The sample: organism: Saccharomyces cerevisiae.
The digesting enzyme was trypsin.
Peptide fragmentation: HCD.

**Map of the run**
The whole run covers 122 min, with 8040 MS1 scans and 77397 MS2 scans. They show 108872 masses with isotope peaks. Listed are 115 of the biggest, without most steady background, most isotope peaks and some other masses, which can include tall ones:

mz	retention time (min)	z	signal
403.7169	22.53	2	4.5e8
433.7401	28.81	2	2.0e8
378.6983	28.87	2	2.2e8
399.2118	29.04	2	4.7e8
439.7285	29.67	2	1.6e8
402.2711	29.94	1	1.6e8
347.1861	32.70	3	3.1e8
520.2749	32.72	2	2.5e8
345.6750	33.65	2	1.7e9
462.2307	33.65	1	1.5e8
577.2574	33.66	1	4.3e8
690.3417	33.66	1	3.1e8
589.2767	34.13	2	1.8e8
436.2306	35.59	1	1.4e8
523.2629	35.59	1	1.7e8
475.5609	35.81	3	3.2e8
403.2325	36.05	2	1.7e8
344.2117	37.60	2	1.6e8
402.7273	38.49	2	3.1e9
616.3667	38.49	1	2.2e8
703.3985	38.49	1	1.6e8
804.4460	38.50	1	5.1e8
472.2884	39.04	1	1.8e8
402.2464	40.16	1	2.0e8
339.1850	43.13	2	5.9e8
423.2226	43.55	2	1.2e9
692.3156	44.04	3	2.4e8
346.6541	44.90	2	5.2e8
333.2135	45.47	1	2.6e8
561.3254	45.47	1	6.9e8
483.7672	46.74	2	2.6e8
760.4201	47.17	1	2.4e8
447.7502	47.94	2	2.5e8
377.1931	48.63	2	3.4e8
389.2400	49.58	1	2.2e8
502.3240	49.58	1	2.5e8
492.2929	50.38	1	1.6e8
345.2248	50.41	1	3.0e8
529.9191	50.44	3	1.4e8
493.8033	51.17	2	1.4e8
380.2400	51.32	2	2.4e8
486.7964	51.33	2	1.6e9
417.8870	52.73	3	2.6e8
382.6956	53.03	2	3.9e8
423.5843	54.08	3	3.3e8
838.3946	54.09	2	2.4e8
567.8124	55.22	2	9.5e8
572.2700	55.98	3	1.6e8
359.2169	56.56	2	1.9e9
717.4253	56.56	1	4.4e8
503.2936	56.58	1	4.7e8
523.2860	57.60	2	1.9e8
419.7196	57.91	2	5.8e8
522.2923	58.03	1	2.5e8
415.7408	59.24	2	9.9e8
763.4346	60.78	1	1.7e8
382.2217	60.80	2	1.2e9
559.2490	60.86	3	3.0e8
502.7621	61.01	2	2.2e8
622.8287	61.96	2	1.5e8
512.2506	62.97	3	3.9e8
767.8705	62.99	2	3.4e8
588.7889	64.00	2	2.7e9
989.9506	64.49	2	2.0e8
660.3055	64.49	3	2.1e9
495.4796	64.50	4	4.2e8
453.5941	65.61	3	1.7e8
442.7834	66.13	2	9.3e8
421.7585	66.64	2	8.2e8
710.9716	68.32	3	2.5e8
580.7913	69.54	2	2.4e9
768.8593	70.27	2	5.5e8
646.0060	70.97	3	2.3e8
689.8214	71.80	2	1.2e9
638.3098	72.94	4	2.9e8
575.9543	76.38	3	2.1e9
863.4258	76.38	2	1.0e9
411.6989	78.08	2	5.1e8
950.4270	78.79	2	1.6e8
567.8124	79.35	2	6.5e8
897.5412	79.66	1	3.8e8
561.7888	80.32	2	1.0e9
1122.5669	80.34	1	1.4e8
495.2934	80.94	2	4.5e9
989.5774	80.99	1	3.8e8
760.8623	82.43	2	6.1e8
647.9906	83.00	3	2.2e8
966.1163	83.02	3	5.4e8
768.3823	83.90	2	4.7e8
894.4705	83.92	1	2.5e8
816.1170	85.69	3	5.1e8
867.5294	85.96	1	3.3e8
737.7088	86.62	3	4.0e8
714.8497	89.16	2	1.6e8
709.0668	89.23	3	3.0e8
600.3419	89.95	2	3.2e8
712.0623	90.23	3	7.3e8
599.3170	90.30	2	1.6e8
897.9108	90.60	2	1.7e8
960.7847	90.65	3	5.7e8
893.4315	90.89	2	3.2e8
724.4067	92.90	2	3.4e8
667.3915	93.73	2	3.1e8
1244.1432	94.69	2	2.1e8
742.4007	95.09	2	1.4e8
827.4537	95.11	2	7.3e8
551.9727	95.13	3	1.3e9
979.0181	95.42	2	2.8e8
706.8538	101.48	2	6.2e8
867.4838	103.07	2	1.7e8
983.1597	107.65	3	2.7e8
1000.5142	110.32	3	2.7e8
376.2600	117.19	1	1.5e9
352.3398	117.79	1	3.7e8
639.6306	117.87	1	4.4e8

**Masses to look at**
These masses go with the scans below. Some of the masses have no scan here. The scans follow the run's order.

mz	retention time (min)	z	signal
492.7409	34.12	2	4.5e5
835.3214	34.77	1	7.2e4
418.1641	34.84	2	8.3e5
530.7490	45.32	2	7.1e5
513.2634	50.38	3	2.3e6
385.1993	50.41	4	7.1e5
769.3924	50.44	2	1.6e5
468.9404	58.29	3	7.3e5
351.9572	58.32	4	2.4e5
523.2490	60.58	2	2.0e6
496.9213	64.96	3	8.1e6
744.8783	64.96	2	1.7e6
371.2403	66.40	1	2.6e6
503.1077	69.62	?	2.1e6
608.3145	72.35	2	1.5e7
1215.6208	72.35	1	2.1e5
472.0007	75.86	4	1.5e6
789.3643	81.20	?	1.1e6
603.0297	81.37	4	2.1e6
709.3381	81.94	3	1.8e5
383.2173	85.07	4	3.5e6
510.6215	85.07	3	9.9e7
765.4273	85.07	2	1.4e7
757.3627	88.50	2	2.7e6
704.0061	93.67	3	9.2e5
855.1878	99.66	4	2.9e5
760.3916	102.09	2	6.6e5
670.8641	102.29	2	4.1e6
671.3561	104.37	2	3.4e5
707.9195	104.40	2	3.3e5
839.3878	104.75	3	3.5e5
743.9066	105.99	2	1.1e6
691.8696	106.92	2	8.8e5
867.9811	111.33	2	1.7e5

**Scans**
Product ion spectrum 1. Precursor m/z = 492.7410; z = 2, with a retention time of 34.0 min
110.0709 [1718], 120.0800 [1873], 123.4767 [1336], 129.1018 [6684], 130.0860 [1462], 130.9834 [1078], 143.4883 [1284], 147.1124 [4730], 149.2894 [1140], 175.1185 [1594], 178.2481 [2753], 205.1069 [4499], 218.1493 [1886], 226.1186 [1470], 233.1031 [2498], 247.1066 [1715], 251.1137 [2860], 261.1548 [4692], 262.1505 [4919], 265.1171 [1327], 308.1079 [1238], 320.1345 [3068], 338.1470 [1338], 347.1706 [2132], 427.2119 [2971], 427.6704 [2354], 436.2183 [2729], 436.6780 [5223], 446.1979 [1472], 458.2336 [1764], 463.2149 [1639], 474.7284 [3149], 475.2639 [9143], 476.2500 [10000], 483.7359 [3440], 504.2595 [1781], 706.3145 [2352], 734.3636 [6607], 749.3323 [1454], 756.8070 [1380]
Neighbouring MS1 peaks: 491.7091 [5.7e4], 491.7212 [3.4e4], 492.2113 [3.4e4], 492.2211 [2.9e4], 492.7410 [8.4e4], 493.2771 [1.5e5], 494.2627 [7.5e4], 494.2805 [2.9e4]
Peak assignments: 110.0709 imm. H, 129.1018 y1-H2O, 130.0860 y1-NH3, 147.1124 y1, 226.1186 b4^2+, 233.1031 b2-H2O, 251.1137 b2, 261.1548 y2, 320.1345 b3-H2O, 338.1470 b3, 427.2119 y8-H2O^2+, 436.2183 y8^2+, 463.2149 y4, 483.7359 precursor-H2O^2+, 504.2595 b5-H2O, 706.3145 b7-H2O, 734.3636 y7
Peptide: [Acetyl]-AHSIASDNK
ID confidence: very likely

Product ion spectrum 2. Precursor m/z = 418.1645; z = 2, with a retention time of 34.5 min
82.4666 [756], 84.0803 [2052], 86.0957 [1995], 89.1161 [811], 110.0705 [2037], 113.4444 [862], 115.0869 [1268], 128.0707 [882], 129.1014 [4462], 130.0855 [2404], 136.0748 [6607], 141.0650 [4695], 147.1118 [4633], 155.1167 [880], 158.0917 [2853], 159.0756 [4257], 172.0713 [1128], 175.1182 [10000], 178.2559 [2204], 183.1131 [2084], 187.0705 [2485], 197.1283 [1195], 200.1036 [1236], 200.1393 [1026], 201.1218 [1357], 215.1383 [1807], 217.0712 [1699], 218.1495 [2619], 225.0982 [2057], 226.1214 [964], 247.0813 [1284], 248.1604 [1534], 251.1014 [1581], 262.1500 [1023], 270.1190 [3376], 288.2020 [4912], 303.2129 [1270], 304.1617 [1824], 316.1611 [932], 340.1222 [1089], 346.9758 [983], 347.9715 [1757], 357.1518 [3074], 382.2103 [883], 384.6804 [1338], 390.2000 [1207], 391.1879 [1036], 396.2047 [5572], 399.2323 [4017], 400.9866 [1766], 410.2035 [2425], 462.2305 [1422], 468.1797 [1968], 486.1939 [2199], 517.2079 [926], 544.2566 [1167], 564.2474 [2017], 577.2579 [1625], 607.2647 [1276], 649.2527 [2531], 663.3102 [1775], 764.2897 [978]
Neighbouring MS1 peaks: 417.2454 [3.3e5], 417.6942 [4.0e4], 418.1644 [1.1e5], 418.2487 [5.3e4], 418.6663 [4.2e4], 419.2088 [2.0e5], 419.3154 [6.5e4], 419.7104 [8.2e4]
Peak assignments: 110.0705 imm. H, 136.0748 imm. Y, 159.0756 a2, 187.0705 b2, 270.1190 y2, 340.1222 y3-NH3, 357.1518 y3, 468.1797 y4-H2O, 486.1939 y4, 649.2527 y5, 764.2897 y6
Peptide: ADYESHN
ID confidence: near certain

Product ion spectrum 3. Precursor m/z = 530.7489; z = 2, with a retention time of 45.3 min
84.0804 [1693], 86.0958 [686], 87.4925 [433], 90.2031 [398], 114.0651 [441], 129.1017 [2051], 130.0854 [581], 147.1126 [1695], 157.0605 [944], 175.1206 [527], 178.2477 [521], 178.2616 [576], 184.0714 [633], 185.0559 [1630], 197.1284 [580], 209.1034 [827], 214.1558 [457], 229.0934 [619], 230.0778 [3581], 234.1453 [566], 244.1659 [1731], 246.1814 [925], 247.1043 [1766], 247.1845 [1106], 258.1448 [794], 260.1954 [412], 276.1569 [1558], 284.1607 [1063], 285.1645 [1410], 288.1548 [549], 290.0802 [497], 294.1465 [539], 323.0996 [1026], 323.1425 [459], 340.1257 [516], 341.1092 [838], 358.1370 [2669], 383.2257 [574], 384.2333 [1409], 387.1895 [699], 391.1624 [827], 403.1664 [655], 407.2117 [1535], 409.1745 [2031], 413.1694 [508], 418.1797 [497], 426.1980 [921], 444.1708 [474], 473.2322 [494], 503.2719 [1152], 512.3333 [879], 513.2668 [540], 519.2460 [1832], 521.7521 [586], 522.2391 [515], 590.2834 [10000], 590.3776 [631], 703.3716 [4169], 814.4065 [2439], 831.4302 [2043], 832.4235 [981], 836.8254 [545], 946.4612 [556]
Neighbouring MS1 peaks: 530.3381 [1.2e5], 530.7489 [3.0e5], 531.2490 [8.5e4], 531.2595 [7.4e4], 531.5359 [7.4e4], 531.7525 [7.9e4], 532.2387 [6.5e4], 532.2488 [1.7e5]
Peak assignments: 84.0804 imm. K-NH3, 86.0958 imm. L/I, 129.1017 y1-H2O, 130.0854 y1-NH3, 147.1126 y1, 230.0778 b2, 258.1448 y2-H2O, 276.1569 y2, 340.1257 b3-H2O, 341.1092 b3-NH3, 358.1370 b3, 387.1895 y3-H2O, 407.2117 y7-H2O^2+, 519.2460 y4, 521.7521 precursor-H2O^2+, 522.2391 precursor-NH3^2+, 590.2834 y5, 703.3716 y6, 814.4065 y7-NH3, 831.4302 y7, 946.4612 y8
Peptide: NN[Deamidated]QIANEEK
ID confidence: toss-up
Alternative assignments: N[Deamidated]NQIANEEK [toss-up]
Positional isomers that this scan does not fully resolve.

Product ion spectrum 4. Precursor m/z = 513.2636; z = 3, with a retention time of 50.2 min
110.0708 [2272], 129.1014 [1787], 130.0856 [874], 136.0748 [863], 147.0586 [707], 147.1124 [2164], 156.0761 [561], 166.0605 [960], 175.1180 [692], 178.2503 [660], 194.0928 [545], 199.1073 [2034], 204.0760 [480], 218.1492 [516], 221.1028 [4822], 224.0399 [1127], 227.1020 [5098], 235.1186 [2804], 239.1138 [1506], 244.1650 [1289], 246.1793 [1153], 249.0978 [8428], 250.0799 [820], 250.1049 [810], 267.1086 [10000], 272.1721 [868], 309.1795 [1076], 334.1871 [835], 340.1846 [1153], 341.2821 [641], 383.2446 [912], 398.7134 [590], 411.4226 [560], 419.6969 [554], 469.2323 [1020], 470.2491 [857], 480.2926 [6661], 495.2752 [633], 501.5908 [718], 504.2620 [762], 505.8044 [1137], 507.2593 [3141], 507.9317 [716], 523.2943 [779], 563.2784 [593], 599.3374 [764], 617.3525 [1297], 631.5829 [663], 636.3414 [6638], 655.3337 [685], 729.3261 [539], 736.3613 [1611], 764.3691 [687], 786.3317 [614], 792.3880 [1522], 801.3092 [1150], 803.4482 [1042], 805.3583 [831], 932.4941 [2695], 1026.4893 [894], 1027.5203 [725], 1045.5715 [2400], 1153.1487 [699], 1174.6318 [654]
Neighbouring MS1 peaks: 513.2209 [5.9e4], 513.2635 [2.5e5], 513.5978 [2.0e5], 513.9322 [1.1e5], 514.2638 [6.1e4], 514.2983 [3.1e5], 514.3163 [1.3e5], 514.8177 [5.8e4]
Peak assignments: 110.0708 imm. H, 129.1014 y1-H2O, 130.0856 y1-NH3, 147.1124 y1, 199.1073 int PE-CO, 227.1020 int PE, 235.1186 int HP, 239.1138 a2, 246.1793 y2, 249.0978 b2-H2O, 267.1086 b2, 309.1795 y5^2+, 334.1871 int VHP, 340.1846 int PEI, 383.2446 y3, 469.2323 int PEIE, 470.2491 y12^3+, 480.2926 y4, 507.2593 precursor-H2O^3+, 523.2943 y9^2+, 617.3525 y5, 636.3414 y11^2+, 655.3337 int PEIESV, 803.4482 y7, 932.4941 y8, 1045.5715 y9, 1174.6318 y10
Peptide: EHPEIESVHPHVK
ID confidence: near certain

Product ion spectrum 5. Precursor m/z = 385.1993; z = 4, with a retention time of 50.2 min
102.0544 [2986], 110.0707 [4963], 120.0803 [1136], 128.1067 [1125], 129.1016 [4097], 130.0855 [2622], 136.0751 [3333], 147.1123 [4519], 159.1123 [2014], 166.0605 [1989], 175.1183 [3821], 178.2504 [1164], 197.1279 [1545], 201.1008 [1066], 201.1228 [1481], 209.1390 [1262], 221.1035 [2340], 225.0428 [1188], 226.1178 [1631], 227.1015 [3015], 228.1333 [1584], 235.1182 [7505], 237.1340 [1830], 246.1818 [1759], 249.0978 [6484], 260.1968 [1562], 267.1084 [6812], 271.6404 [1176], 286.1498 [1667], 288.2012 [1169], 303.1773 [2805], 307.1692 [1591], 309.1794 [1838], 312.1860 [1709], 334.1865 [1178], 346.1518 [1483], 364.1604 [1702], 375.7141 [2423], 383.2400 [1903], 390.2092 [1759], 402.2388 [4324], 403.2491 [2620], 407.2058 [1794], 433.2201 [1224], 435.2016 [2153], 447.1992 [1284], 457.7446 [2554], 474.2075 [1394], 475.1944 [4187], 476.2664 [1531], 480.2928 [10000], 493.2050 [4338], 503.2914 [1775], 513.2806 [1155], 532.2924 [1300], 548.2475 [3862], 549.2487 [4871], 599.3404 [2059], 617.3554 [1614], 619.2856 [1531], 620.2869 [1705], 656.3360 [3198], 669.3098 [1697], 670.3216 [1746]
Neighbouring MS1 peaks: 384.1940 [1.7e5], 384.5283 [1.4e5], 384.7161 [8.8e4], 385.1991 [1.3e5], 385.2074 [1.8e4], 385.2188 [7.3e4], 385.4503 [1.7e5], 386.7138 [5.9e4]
The same neutral mass as scan 4, at another charge and at about the same time. Shared peaks include that scan's b2, y1, y2, y3, y4, y5 and y5^2+.
Peak assignments: 102.0544 a1, 110.0707 imm. H, 129.1016 y1-H2O, 130.0855 y1-NH3, 147.1123 y1, 246.1818 y2, 249.0978 b2-H2O, 267.1084 b2, 309.1794 y5^2+, 334.1865 int VHP, 346.1518 b3-H2O, 364.1604 b3, 383.2400 y3, 457.7446 y8-H2O^2+, 475.1944 b4-H2O, 480.2928 y4, 493.2050 b4, 617.3554 y5
Peptide: EHPEIESVHPHVK
ID confidence: near certain

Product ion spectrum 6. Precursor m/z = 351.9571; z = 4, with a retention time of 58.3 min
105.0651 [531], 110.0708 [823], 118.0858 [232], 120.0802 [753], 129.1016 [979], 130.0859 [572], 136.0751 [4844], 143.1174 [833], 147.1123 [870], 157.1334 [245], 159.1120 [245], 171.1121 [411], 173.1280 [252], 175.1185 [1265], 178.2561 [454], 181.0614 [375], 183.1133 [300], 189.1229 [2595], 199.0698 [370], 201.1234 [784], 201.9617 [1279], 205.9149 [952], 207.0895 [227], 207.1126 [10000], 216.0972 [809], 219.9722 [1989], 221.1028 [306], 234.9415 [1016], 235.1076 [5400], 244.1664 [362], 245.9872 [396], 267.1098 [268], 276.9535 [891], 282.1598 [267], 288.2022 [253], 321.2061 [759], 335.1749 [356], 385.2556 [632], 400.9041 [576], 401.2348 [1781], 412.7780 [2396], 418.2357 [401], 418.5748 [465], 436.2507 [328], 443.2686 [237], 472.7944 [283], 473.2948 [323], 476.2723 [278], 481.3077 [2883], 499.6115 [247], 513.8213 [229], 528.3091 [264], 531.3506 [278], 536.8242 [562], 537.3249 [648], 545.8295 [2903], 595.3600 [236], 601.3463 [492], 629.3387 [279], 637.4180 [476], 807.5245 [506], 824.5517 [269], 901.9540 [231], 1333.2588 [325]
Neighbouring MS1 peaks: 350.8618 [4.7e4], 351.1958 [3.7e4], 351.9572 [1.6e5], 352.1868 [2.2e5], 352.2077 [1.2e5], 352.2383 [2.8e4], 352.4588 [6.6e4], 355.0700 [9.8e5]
Peak assignments: 110.0708 imm. H, 159.1120 a2, 175.1185 y1, 288.2022 y2, 321.2061 y8^3+, 385.2556 y3, 412.7780 y7^2+, 472.7944 y8-NH3^2+, 473.2948 y8-NH3^2+ M+1, 481.3077 y8^2+, 536.8242 y9-H2O^2+, 537.3249 y9-H2O^2+ M+1, 545.8295 y9^2+, 601.3463 y10-NH3^2+, 637.4180 y5-NH3, 807.5245 y7-NH3, 824.5517 y7
Peptide: VSQEHGILRPIR
ID confidence: near certain

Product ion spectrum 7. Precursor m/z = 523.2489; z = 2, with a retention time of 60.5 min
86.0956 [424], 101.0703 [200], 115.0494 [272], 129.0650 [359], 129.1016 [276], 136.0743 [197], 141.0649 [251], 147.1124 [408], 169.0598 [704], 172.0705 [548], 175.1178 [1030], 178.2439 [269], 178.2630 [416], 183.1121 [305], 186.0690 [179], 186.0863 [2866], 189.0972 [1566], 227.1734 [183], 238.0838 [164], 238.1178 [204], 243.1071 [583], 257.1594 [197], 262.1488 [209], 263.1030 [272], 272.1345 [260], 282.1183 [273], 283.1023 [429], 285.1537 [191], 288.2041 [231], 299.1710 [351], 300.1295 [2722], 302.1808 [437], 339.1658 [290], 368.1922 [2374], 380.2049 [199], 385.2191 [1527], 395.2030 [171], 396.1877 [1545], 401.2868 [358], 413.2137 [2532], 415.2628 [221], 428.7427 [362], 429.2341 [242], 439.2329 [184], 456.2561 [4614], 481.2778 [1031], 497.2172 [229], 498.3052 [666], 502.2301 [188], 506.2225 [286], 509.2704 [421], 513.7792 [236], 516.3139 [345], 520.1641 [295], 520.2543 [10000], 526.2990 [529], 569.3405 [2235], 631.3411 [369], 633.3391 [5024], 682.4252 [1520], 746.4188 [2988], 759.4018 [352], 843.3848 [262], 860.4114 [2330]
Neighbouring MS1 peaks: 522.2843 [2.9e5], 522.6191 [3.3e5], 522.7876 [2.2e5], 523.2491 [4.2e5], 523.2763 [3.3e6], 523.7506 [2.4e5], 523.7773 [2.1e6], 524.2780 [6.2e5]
Peak assignments: 86.0956 imm. L/I, 101.0703 imm. Q, 169.0598 b2-NH3, 175.1178 y1, 186.0863 b2, 272.1345 a3, 282.1183 b3-H2O, 283.1023 b3-NH3, 288.2041 y2, 300.1295 b3, 401.2868 y3, 498.3052 y4-H2O, 516.3139 y4, 631.3411 y5, 843.3848 y7-NH3, 860.4114 y7
Peptide: GQNDDDLIR
ID confidence: near certain

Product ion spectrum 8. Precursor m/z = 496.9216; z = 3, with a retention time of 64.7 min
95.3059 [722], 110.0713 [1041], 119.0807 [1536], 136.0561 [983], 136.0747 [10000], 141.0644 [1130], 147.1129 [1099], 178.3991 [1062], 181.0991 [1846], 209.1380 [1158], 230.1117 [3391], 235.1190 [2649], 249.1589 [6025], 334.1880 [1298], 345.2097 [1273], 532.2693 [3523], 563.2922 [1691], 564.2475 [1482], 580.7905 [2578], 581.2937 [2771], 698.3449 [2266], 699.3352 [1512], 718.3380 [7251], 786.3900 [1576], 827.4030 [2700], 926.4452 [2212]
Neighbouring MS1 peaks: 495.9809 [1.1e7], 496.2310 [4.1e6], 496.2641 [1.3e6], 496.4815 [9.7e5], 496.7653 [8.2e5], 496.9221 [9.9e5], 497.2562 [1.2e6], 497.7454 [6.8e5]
Peak assignments: 110.0713 imm. H, 136.0747 imm. Y, 147.1129 y1, 230.1117 b2, 235.1190 int PH, 334.1880 int VPH, 345.2097 y3, 532.2693 y9^2+, 563.2922 b5, 580.7905 y10^2+, 581.2937 y10^2+ M+1, 827.4030 y7
Peptide: TQVPHVYTMSPTK
ID confidence: near certain

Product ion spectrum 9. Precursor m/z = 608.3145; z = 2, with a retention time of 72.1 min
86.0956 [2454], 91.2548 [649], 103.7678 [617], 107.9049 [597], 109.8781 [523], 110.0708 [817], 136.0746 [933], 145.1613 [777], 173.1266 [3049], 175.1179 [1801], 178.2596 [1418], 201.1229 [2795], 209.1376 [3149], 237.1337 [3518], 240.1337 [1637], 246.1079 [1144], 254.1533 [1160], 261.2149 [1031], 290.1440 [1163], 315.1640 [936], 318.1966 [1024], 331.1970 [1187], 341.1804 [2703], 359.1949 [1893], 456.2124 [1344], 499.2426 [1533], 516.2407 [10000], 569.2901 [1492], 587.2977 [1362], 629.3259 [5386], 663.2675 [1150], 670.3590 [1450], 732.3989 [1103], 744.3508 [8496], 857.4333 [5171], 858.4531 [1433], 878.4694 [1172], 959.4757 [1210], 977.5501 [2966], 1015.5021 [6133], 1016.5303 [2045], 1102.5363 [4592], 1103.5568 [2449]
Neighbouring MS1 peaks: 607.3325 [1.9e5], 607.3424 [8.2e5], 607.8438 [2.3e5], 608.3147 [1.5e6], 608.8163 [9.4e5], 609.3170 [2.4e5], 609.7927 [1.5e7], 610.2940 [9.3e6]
Peak assignments: 86.0956 imm. L/I, 173.1266 a2, 175.1179 y1, 201.1229 b2, 240.1337 b3-H2O, 246.1079 int SGT, 290.1440 y2, 315.1640 y5^2+, 331.1970 a4, 341.1804 b4-H2O, 359.1949 b4, 499.2426 y9-H2O^2+, 516.2407 y4, 569.2901 b6-H2O, 587.2977 b6, 629.3259 y5, 744.3508 y6, 857.4333 y7, 1015.5021 y9, 1102.5363 y10
Peptide: ISGTIDIPEDR
ID confidence: near certain

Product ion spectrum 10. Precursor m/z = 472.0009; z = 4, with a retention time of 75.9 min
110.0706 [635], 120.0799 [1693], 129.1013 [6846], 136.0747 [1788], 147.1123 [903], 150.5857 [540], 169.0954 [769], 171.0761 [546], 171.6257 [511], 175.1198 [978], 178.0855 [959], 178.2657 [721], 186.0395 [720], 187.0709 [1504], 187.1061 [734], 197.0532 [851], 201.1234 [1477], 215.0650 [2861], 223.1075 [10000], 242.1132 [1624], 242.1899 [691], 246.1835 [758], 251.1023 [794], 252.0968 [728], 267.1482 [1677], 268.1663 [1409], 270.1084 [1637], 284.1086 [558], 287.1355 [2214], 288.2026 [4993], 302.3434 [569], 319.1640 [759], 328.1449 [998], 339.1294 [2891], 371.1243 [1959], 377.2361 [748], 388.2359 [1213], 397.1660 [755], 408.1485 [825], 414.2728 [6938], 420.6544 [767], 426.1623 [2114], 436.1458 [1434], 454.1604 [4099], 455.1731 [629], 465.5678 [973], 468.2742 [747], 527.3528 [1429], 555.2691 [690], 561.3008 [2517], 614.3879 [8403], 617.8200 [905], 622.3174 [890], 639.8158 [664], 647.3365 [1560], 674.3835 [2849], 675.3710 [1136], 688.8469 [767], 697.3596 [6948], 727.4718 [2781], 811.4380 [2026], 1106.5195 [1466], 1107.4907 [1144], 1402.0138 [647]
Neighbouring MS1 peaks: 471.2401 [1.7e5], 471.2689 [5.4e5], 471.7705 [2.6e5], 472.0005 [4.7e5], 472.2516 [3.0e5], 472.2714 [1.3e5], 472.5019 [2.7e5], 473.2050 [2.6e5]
Peak assignments: 110.0706 imm. H, 136.0747 imm. Y, 175.1198 y1, 223.1075 a2, 251.1023 b2, 288.2026 y2, 561.3008 y5, 639.8158 y11-H2O^2+, 674.3835 y6, 688.8469 y12-NH3^2+, 697.3596 y12^2+, 811.4380 y7
Peptide: SYLKPEENLHLGTDLR
ID confidence: very likely

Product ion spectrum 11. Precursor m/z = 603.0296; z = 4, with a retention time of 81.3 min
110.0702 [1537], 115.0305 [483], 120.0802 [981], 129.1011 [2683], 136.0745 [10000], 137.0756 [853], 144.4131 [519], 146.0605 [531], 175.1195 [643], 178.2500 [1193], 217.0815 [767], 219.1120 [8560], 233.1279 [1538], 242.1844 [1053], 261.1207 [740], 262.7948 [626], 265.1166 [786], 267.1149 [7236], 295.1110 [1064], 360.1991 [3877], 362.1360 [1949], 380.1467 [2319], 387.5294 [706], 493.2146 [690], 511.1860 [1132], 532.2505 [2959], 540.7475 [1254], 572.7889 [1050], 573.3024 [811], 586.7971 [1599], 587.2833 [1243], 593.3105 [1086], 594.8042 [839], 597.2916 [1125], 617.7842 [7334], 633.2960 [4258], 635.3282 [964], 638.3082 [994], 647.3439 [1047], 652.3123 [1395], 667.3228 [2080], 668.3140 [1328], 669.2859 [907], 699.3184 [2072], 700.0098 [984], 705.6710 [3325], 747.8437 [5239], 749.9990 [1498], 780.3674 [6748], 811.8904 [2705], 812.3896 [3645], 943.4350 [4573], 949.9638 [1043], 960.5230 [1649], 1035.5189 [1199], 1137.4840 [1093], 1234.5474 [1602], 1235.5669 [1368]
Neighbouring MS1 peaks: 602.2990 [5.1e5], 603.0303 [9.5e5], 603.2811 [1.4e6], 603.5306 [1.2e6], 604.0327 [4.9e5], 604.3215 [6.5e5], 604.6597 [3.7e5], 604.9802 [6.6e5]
Peak assignments: 110.0702 imm. H, 120.0802 imm. F, 136.0745 imm. Y, 175.1195 y1, 217.0815 int DT, 242.1844 int LK, 265.1166 int TY, 267.1149 a2, 295.1110 b2, 360.1991 y4, 362.1360 int DTY-H2O, 380.1467 int DTY, 511.1860 b4, 532.2505 y6, 540.7475 y10^2+, 617.7842 y12^2+, 633.2960 y7, 667.3228 y18^3+, 699.3184 y13^2+, 705.6710 y19^3+, 747.8437 y14^2+, 780.3674 y8, 811.8904 y15^2+, 812.3896 y15^2+ M+1, 943.4350 y9, 949.9638 y17^2+
Peptide: YMDTYLKPYPGHYFTGDGAGR
ID confidence: near certain

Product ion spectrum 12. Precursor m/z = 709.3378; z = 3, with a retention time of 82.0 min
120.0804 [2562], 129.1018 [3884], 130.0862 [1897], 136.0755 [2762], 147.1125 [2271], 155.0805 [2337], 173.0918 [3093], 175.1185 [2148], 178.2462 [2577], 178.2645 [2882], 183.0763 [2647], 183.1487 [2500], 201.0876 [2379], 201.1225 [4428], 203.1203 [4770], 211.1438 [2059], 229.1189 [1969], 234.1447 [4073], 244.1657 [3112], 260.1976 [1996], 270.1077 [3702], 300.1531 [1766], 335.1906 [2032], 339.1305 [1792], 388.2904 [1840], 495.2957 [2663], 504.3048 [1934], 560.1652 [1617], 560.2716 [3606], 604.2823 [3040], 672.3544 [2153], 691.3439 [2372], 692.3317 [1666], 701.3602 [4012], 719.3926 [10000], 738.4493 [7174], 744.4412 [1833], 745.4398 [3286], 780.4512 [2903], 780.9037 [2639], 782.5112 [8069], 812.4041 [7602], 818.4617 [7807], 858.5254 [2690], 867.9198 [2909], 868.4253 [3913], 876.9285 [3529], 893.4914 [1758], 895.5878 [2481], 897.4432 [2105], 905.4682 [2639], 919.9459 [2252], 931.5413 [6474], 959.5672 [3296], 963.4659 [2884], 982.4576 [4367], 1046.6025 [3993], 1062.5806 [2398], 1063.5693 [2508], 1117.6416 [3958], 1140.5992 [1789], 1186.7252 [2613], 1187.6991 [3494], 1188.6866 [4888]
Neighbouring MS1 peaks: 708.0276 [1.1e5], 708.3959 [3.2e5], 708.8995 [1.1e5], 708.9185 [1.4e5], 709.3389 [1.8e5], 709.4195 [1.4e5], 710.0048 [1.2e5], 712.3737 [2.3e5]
Peak assignments: 129.1018 y1-H2O, 130.0862 y1-NH3, 147.1125 y1, 173.0918 a2, 183.0763 b2-H2O, 201.0876 b2, 260.1976 y2, 270.1077 b3-H2O, 388.2904 y3, 701.3602 y12-H2O^2+, 719.3926 y6, 812.4041 y14^2+, 818.4617 y7, 867.9198 y15-NH3^2+, 868.4253 y15-NH3^2+ M+1, 919.9459 y16^2+, 931.5413 y8, 963.4659 y17^2+, 1062.5806 y9
Peptide: EASSQGM[Oxidation]EDLMLVSEDKLK
ID confidence: very likely
Alternative assignments: EASSQGMEDLM[Oxidation]LVSEDKLK [long shot]
Positional isomers that this scan does not fully resolve.

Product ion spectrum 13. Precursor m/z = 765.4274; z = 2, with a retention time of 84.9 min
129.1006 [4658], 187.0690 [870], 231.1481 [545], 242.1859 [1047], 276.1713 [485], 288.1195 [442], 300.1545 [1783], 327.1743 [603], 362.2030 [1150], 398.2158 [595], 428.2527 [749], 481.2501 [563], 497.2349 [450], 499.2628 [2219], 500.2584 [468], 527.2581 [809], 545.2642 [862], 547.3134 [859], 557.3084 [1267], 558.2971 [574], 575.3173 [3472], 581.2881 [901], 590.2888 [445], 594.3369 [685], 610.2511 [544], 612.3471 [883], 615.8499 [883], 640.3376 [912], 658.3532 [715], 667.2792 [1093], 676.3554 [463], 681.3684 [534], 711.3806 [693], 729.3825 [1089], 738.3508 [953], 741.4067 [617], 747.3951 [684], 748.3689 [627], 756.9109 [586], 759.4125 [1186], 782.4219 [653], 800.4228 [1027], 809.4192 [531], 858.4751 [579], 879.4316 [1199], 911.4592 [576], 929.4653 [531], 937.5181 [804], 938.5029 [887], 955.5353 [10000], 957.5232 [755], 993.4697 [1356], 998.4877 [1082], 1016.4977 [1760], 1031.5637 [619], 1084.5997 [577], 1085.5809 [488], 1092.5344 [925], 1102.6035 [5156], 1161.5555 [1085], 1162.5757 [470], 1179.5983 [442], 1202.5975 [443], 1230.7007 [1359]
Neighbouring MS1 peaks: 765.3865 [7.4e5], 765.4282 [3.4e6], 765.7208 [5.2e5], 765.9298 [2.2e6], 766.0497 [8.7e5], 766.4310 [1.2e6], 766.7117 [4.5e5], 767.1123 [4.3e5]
Peak assignments: 129.1006 y1-H2O, 187.0690 b2, 242.1859 int IK, 276.1713 int KF, 300.1545 b3, 362.2030 y3, 398.2158 int FIH, 428.2527 b4, 481.2501 y4-H2O, 499.2628 y4, 557.3084 b5-H2O, 558.2971 b5-NH3, 575.3173 b5, 594.3369 y5-H2O, 612.3471 y5, 615.8499 y10^2+, 681.3684 int PVFIHS, 741.4067 y6-H2O, 756.9109 precursor-NH3^2+, 759.4125 y6, 858.4751 y7, 937.5181 y8-H2O, 938.5029 y8-NH3, 955.5353 y8, 1084.5997 y9-H2O, 1085.5809 y9-NH3, 1102.6035 y9, 1230.7007 y10
Peptide: DAIKFPVFIHSQK
ID confidence: near certain

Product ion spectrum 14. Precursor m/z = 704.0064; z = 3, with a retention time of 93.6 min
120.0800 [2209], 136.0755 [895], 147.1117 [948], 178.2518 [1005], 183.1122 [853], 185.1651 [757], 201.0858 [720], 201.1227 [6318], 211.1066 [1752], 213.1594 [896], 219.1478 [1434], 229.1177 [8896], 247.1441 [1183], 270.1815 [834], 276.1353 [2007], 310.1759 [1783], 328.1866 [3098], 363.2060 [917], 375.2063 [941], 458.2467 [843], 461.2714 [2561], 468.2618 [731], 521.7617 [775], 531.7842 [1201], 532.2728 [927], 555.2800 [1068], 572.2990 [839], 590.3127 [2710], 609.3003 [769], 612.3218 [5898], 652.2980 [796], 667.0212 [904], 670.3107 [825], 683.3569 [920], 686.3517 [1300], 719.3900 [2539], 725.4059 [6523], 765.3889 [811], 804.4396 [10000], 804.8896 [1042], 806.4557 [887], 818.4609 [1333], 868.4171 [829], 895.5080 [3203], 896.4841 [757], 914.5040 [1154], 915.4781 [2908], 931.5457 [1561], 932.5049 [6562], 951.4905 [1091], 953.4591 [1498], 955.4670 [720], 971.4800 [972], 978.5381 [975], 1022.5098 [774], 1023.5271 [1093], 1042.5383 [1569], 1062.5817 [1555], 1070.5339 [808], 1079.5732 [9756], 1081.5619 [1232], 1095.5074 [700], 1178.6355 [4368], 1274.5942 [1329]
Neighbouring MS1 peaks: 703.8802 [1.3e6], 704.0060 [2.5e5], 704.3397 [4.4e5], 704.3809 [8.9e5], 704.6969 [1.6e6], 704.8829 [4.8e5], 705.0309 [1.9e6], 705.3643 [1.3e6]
Against scan 12, this peptide measures about 15.99 Da lighter. The peaks in common include scan 12's b2, y1, y6, y7, y8 and y9. Shifted by that mass, divided by the ion's charge: that scan's y17^2+ to 955.4670.
Peak assignments: 147.1117 y1, 201.0858 b2, 719.3900 y6, 818.4609 y7, 868.4171 y15^2+, 914.5040 y8-NH3, 931.5457 y8, 955.4670 y17^2+, 1062.5817 y9
Peptide: EASSQGMEDLMLVSEDKLK
ID confidence: very likely
Likely also present: EVVFQTLESNLK, charge 2, m/z 703.88; its peaks: 229.1177 b2, 328.1866 b3, 461.2714 y4, 590.3127 y5, 804.4396 y7, 932.5049 y8, 1079.5732 y9, 1178.6355 y10

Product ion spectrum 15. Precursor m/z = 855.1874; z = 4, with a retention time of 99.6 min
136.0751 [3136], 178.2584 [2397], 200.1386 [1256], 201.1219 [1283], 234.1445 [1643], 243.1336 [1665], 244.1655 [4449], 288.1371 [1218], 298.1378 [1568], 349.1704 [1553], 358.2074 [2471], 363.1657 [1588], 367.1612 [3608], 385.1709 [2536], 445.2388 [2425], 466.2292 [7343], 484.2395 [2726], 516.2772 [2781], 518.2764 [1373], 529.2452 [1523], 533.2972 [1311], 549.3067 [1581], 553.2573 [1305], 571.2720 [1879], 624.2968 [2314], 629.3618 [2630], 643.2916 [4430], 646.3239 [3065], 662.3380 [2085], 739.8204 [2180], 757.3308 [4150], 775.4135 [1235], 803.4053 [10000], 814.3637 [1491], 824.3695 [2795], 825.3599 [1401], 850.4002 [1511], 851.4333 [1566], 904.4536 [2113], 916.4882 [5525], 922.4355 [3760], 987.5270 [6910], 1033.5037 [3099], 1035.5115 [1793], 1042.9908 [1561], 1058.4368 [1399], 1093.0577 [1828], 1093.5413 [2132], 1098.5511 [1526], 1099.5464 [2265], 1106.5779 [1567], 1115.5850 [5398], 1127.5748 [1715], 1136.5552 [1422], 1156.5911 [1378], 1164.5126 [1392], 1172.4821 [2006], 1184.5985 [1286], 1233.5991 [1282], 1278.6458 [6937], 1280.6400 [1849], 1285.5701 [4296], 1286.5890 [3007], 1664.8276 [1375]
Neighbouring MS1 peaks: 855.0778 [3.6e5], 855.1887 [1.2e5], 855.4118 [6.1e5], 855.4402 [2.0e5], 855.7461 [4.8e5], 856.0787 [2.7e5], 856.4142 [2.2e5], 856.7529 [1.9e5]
Peak assignments: 234.1445 y2, 349.1704 y3, 533.2972 y5, 549.3067 b5, 646.3239 b14^2+, 662.3380 y6, 775.4135 y7, 904.4536 y8, 922.4355 b10, 1033.5037 y9, 1035.5115 b11, 1093.0577 b23^2+, 1106.5779 b12, 1127.5748 b24-H2O^2+, 1136.5552 b24^2+, 1156.5911 y22^2+, 1184.5985 b25-NH3^2+, 1233.5991 y11, 1664.8276 y33-H2O^2+
Peptide: AVQHISGDGGLANAAAIAHPSFVSIEEIEAIDSK
ID confidence: very likely

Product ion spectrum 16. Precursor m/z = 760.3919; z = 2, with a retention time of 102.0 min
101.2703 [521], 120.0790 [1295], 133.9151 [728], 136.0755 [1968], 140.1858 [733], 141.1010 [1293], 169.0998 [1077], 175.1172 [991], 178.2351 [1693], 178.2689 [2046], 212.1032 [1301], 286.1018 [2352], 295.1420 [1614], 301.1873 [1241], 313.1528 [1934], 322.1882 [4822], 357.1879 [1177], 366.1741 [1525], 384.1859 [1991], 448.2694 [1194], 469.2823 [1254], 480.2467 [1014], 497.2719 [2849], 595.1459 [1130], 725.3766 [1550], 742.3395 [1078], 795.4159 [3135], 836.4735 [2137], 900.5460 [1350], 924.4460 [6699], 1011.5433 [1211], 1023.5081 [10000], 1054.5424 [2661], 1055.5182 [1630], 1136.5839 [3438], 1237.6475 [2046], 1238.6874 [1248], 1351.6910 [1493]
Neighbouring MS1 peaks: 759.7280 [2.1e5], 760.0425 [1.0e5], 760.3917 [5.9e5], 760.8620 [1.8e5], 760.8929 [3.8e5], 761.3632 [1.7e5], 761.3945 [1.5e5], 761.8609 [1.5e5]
Peak assignments: 120.0790 imm. F, 141.1010 a2, 169.0998 b2, 175.1172 y1, 212.1032 int PN, 295.1420 int PNT-H2O, 313.1528 int PNT, 322.1882 y2, 366.1741 b4-H2O, 384.1859 b4, 480.2467 b5-NH3, 497.2719 b5, 725.3766 b7, 924.4460 y8, 1023.5081 y9, 1136.5839 y10, 1237.6475 y11, 1351.6910 y12
Peptide: APNTLVETLSGDFR
ID confidence: near certain

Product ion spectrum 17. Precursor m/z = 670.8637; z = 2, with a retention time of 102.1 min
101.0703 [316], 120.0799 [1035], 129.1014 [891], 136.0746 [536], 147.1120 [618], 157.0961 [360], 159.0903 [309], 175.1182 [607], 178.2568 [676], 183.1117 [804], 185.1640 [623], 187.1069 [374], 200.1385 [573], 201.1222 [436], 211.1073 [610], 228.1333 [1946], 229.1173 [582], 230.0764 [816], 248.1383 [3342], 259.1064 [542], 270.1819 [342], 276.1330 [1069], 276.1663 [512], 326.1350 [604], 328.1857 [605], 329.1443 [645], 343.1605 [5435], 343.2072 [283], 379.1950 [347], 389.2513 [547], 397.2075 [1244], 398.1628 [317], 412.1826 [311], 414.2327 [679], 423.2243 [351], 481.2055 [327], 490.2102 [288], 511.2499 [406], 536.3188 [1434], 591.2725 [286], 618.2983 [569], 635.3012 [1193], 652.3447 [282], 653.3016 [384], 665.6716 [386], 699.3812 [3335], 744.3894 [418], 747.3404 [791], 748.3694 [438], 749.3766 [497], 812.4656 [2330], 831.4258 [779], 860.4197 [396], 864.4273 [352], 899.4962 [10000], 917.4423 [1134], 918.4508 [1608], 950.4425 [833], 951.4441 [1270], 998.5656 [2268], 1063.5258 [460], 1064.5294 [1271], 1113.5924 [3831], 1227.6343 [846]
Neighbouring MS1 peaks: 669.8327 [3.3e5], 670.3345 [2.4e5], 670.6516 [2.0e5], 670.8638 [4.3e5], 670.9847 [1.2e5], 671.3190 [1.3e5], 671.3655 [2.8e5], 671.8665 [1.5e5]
Peak assignments: 120.0799 imm. F, 136.0746 imm. Y, 175.1182 y1, 183.1117 int SL-H2O, 187.1069 int VS, 200.1385 a2, 201.1222 int SL, 211.1073 b2-NH3, 228.1333 b2, 230.0764 int ND, 276.1663 y2, 326.1350 b3-NH3, 329.1443 int NDV, 343.1605 b3, 389.2513 y3, 511.2499 b5-H2O, 536.3188 y4, 699.3812 y5, 812.4656 y6, 899.4962 y7, 998.5656 y8, 1113.5924 y9, 1227.6343 y10
Peptide: LNDVSLYFLTR
ID confidence: near certain

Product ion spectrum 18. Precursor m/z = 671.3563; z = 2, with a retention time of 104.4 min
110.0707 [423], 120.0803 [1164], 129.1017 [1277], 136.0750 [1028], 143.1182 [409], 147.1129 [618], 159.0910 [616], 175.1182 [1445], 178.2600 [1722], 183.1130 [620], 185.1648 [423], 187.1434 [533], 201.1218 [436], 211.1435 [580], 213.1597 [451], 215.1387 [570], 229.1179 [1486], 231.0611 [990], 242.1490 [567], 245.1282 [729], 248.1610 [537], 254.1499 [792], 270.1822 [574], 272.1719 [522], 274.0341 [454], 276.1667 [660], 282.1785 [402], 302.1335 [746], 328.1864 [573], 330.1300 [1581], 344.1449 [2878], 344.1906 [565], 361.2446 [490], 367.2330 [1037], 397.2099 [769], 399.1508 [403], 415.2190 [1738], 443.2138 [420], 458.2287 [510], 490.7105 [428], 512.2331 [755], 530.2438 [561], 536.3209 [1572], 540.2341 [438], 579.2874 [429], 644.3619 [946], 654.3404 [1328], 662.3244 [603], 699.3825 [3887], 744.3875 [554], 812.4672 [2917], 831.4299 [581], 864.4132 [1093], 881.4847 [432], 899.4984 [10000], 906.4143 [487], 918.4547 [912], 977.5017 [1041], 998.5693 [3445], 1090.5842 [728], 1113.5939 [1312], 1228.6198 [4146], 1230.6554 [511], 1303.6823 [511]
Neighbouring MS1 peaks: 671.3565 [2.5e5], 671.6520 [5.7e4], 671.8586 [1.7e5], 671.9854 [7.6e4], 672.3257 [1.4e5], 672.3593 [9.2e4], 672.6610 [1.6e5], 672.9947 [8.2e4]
Compared with scan 17, the neutral mass is about 0.99 Da heavier. Recurring here: scan 17's y1, y2, y4, y5, y6, y7, y8 and y9. Shifted by that mass: that scan's b2 to 229.1179, b3 to 344.1449, y10 to 1228.6198.
Peak assignments: 120.0803 imm. F, 136.0750 imm. Y, 175.1182 y1, 187.1434 int LT-CO, 201.1218 a2, 215.1387 int LT, 229.1179 b2, 231.0611 int N[Deamidated]D, 276.1667 y2, 302.1335 int DVS, 330.1300 int N[Deamidated]DV, 344.1449 b3, 415.2190 a4, 443.2138 b4, 512.2331 b5-H2O, 530.2438 b5, 536.3209 y4, 699.3825 y5, 812.4672 y6, 881.4847 y7-H2O, 899.4984 y7, 998.5693 y8, 1113.5939 y9, 1228.6198 y10
Peptide: LN[Deamidated]DVSLYFLTR
ID confidence: near certain

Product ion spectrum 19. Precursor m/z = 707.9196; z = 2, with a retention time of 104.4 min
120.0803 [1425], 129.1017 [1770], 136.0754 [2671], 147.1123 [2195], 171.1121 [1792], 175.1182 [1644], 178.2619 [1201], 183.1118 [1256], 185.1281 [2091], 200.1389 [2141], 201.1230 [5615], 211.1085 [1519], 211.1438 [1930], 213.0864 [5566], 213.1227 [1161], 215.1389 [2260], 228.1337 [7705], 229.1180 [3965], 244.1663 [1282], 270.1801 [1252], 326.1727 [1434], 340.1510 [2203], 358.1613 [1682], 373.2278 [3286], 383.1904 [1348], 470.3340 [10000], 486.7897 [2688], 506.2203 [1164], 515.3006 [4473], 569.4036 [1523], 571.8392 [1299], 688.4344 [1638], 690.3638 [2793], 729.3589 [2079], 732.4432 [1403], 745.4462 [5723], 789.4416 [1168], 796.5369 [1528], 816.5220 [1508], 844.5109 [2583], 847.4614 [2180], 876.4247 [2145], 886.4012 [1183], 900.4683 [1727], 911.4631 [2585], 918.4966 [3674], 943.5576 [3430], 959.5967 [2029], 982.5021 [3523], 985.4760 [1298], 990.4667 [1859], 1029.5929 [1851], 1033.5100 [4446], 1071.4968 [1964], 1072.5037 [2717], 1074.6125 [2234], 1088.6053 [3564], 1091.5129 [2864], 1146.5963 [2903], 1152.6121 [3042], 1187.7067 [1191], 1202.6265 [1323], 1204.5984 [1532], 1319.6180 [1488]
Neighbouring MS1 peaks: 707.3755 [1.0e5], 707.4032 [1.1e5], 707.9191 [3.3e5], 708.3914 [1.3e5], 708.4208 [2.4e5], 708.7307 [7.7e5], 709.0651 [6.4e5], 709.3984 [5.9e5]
Peak assignments: 129.1017 y1-H2O, 136.0754 imm. Y, 147.1123 y1, 200.1389 a2, 211.1085 b2-NH3, 228.1337 b2, 470.3340 y4, 569.4036 y5, 796.5369 y7, 959.5967 y8, 1074.6125 y9, 1187.7067 y10
Peptide: LNIDYNLVPLIK
ID confidence: near certain
Likely also present: HRPIALGVQGLADTFM[Oxidation]LLR, charge 3, m/z 708.73; its peaks: 175.1182 y1, 745.4462 b7, 844.5109 b8, 911.4631 y7, 982.5021 y8, 1029.5929 b10, 1152.6121 y10

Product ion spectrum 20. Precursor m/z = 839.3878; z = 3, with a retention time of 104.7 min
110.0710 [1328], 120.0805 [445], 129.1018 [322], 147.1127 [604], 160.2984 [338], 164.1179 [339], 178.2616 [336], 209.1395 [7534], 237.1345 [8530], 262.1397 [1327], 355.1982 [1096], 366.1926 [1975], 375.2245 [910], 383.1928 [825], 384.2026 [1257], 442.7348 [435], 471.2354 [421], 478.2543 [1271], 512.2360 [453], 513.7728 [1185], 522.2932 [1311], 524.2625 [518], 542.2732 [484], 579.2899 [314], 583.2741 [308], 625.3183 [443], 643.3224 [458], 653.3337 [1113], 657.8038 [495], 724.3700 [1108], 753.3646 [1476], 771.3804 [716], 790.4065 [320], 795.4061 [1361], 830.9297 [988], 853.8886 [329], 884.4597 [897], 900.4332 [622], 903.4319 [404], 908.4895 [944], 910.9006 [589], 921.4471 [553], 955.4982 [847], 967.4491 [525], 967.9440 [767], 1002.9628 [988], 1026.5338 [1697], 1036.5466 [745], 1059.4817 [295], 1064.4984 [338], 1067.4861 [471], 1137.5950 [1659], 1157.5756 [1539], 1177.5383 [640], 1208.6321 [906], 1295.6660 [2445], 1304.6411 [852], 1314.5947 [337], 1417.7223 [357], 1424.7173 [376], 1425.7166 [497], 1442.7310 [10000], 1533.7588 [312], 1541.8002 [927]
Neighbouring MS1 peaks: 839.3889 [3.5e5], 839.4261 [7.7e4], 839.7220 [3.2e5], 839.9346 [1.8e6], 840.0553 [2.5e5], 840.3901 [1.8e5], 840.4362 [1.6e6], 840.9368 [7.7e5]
Peak assignments: 110.0710 imm. H, 120.0805 imm. F, 355.1982 a4, 383.1928 b4, 512.2360 b5, 583.2741 b6, 657.8038 y10^2+, 753.3646 y6, 900.4332 y7, 910.9006 y14^2+, 967.4491 y15^2+, 967.9440 y15^2+ M+1, 1002.9628 y16^2+, 1067.4861 y17^2+, 1177.5383 y9, 1314.5947 y10
Peptide: [Gln->pyro-Glu]-QTGLEALDYDIHNYFPQHSER
ID confidence: very likely
Likely also present: HVFSATQLAAMFIDK, charge 2, m/z 839.94; its peaks: 147.1127 y1, 237.1345 b2, 262.1397 y2, 375.2245 y3, 384.2026 b3, 471.2354 b4, 522.2932 y4, 542.2732 b5, 643.3224 b6, 653.3337 y5, 724.3700 y6, 771.3804 b7, 795.4061 y7, 884.4597 b8, 908.4895 y8, 955.4982 b9, 1026.5338 b10, 1036.5466 y9, 1137.5950 y10, 1157.5756 b11, 1208.6321 y11, 1295.6660 y12, 1304.6411 b12, 1417.7223 b13, 1442.7310 y13, 1541.8002 y14

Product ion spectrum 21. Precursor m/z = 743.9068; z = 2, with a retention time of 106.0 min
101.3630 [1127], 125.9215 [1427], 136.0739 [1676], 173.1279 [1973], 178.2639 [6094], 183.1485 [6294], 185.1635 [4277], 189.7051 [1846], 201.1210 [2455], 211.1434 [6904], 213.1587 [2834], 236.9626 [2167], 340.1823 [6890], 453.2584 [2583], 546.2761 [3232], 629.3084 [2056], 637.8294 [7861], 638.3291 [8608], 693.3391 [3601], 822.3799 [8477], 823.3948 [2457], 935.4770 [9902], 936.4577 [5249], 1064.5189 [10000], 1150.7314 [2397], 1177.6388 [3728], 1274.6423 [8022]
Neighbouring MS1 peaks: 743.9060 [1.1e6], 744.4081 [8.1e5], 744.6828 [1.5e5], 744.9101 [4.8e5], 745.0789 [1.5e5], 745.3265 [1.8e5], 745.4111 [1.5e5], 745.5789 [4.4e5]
Peak assignments: 183.1485 int PL-CO, 185.1635 a2, 211.1434 int PL, 213.1587 b2, 340.1823 int PLE, 546.2761 y4, 629.3084 y10-NH3^2+, 637.8294 y10^2+, 638.3291 y10^2+ M+1, 693.3391 y5, 822.3799 y6, 935.4770 y7, 1064.5189 y8, 1274.6423 y10
Peptide: IVPLEIEFWQGR
ID confidence: near certain

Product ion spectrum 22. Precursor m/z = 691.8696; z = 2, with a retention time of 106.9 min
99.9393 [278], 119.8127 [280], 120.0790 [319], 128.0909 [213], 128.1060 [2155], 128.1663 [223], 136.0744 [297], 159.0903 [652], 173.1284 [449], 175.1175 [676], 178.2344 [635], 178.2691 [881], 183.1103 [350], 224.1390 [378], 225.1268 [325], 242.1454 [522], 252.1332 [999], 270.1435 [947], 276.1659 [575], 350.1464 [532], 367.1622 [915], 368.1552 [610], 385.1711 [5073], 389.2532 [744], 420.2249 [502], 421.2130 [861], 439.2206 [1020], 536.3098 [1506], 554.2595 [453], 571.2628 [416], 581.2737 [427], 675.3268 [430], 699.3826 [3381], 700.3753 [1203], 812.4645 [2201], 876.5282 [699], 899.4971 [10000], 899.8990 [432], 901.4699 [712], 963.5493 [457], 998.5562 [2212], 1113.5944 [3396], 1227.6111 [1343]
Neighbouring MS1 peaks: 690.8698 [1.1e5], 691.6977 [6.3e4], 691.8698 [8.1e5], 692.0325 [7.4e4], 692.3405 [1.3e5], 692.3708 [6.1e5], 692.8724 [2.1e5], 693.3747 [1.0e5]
Against scan 17, this peptide measures about 42.01 Da heavier. The peaks in common include scan 17's y2, y3, y4, y5, y6, y7, y8 and y9. Shifted by that mass: scan 17's b2 to 270.1435, b3 to 385.1711.
Peak assignments: 120.0790 imm. F, 128.1060 a1, 136.0744 imm. Y, 175.1175 y1, 242.1454 a2, 252.1332 b2-H2O, 270.1435 b2, 276.1659 y2, 367.1622 b3-H2O, 385.1711 b3, 389.2532 y3, 536.3098 y4, 571.2628 b5, 699.3826 y5, 812.4645 y6, 899.4971 y7, 998.5562 y8, 1113.5944 y9
Peptide: [Acetyl]-LNDVSLYFLTR
ID confidence: very likely

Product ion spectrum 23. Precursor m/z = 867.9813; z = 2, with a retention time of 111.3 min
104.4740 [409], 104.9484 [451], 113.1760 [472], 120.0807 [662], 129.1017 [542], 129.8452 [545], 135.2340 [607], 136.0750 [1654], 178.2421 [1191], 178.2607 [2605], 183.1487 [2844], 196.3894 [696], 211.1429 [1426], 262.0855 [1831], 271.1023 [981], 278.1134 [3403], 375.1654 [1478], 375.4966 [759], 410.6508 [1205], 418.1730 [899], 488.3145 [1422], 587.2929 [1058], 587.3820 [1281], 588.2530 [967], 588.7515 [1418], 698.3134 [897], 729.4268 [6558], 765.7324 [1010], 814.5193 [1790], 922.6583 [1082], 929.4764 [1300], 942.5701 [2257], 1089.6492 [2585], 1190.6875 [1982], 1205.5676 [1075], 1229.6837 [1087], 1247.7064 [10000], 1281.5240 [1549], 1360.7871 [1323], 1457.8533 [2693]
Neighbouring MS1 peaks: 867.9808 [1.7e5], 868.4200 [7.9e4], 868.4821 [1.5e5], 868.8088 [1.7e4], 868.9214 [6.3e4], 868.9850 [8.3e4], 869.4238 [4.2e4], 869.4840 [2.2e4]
Peak assignments: 120.0807 imm. F, 136.0750 imm. Y, 183.1487 int PI-CO, 211.1429 int PI, 278.1134 b2, 375.1654 b3, 488.3145 y4, 587.3820 y5, 729.4268 y13^2+, 814.5193 y7, 942.5701 y8, 1089.6492 y9, 1190.6875 y10, 1229.6837 y11-H2O, 1247.7064 y11, 1360.7871 y12, 1457.8533 y13
Peptide: YNPIGTFQNIVSLLR
ID confidence: near certain

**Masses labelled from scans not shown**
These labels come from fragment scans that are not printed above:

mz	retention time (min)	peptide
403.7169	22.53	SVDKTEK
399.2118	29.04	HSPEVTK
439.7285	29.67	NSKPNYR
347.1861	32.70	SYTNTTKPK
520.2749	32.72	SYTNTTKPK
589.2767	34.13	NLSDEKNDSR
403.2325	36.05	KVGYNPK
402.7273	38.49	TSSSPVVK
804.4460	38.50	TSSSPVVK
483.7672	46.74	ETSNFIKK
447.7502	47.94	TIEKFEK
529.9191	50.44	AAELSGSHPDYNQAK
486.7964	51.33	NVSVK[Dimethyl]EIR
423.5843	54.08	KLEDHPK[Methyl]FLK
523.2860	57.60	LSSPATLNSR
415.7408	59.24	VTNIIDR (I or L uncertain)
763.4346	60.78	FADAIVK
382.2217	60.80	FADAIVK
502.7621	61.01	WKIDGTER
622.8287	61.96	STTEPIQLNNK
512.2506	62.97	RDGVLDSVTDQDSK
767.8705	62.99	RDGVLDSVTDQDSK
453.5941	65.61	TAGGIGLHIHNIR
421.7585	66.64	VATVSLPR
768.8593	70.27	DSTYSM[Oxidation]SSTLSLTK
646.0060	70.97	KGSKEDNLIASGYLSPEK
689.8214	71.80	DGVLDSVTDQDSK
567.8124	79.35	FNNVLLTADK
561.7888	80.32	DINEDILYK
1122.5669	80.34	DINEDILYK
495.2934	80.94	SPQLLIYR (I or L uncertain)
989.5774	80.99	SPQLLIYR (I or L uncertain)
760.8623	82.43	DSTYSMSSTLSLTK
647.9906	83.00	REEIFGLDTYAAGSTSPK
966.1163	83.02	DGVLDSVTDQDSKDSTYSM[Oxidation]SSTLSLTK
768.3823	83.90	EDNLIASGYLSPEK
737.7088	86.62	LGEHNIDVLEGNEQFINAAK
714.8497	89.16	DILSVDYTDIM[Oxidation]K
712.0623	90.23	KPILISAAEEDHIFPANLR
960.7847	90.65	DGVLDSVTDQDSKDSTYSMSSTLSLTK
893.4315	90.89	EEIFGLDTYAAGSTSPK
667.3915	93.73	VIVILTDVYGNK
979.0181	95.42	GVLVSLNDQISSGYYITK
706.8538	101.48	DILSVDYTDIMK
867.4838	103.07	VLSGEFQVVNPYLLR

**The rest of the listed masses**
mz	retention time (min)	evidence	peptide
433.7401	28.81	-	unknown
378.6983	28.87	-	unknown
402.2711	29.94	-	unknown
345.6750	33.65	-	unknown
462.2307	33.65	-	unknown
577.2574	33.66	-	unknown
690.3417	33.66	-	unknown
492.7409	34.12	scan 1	[Acetyl]-AHSIASDNK
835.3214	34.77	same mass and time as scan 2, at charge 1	ADYESHN
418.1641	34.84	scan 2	ADYESHN
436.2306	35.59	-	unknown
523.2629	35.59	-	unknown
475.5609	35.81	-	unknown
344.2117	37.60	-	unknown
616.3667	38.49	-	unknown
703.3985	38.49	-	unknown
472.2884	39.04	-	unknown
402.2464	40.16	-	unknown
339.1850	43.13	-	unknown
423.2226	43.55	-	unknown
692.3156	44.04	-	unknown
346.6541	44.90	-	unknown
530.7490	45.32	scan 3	NN[Deamidated]QIANEEK (site uncertain)
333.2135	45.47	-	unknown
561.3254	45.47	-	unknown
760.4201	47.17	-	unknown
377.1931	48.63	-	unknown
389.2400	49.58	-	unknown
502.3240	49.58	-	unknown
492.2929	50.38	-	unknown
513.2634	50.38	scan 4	EHPEIESVHPHVK
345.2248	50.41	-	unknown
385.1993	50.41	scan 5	EHPEIESVHPHVK
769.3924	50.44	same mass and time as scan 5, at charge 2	EHPEIESVHPHVK
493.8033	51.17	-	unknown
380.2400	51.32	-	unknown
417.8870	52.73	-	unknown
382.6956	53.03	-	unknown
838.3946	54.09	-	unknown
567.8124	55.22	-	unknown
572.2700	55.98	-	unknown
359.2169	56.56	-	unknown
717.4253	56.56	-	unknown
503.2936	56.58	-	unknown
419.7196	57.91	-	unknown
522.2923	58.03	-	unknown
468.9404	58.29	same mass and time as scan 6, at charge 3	VSQEHGILRPIR
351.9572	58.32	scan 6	VSQEHGILRPIR
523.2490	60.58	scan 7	GQNDDDLIR
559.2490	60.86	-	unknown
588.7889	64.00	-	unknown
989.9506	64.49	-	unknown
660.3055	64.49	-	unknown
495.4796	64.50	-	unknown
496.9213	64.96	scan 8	TQVPHVYTMSPTK
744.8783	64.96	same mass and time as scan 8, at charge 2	TQVPHVYTMSPTK
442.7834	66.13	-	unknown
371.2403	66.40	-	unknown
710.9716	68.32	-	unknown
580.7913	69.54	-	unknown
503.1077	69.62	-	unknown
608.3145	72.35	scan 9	ISGTIDIPEDR
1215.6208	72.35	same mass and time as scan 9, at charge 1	ISGTIDIPEDR
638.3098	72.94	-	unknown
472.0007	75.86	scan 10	SYLKPEENLHLGTDLR
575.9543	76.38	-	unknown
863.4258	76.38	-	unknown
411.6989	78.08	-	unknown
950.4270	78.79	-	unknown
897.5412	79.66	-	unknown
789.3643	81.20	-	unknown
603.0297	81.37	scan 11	YMDTYLKPYPGHYFTGDGAGR
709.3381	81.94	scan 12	EASSQGM[Oxidation]EDLMLVSEDKLK (site uncertain)
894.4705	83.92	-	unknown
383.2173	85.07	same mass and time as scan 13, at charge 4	DAIKFPVFIHSQK
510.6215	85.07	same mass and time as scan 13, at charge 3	DAIKFPVFIHSQK
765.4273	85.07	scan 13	DAIKFPVFIHSQK
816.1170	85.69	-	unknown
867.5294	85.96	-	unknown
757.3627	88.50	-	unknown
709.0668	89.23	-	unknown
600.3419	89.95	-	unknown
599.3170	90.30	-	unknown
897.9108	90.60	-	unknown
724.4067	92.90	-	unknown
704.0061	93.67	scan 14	EASSQGMEDLMLVSEDKLK
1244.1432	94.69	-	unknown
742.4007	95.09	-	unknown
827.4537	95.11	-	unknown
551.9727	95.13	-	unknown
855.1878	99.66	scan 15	AVQHISGDGGLANAAAIAHPSFVSIEEIEAIDSK
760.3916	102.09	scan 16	APNTLVETLSGDFR
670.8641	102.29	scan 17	LNDVSLYFLTR
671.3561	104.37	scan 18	LN[Deamidated]DVSLYFLTR
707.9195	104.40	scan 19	LNIDYNLVPLIK
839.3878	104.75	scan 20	[Gln->pyro-Glu]-QTGLEALDYDIHNYFPQHSER
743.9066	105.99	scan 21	IVPLEIEFWQGR
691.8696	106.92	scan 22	[Acetyl]-LNDVSLYFLTR
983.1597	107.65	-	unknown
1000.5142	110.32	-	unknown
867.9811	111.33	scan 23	YNPIGTFQNIVSLLR
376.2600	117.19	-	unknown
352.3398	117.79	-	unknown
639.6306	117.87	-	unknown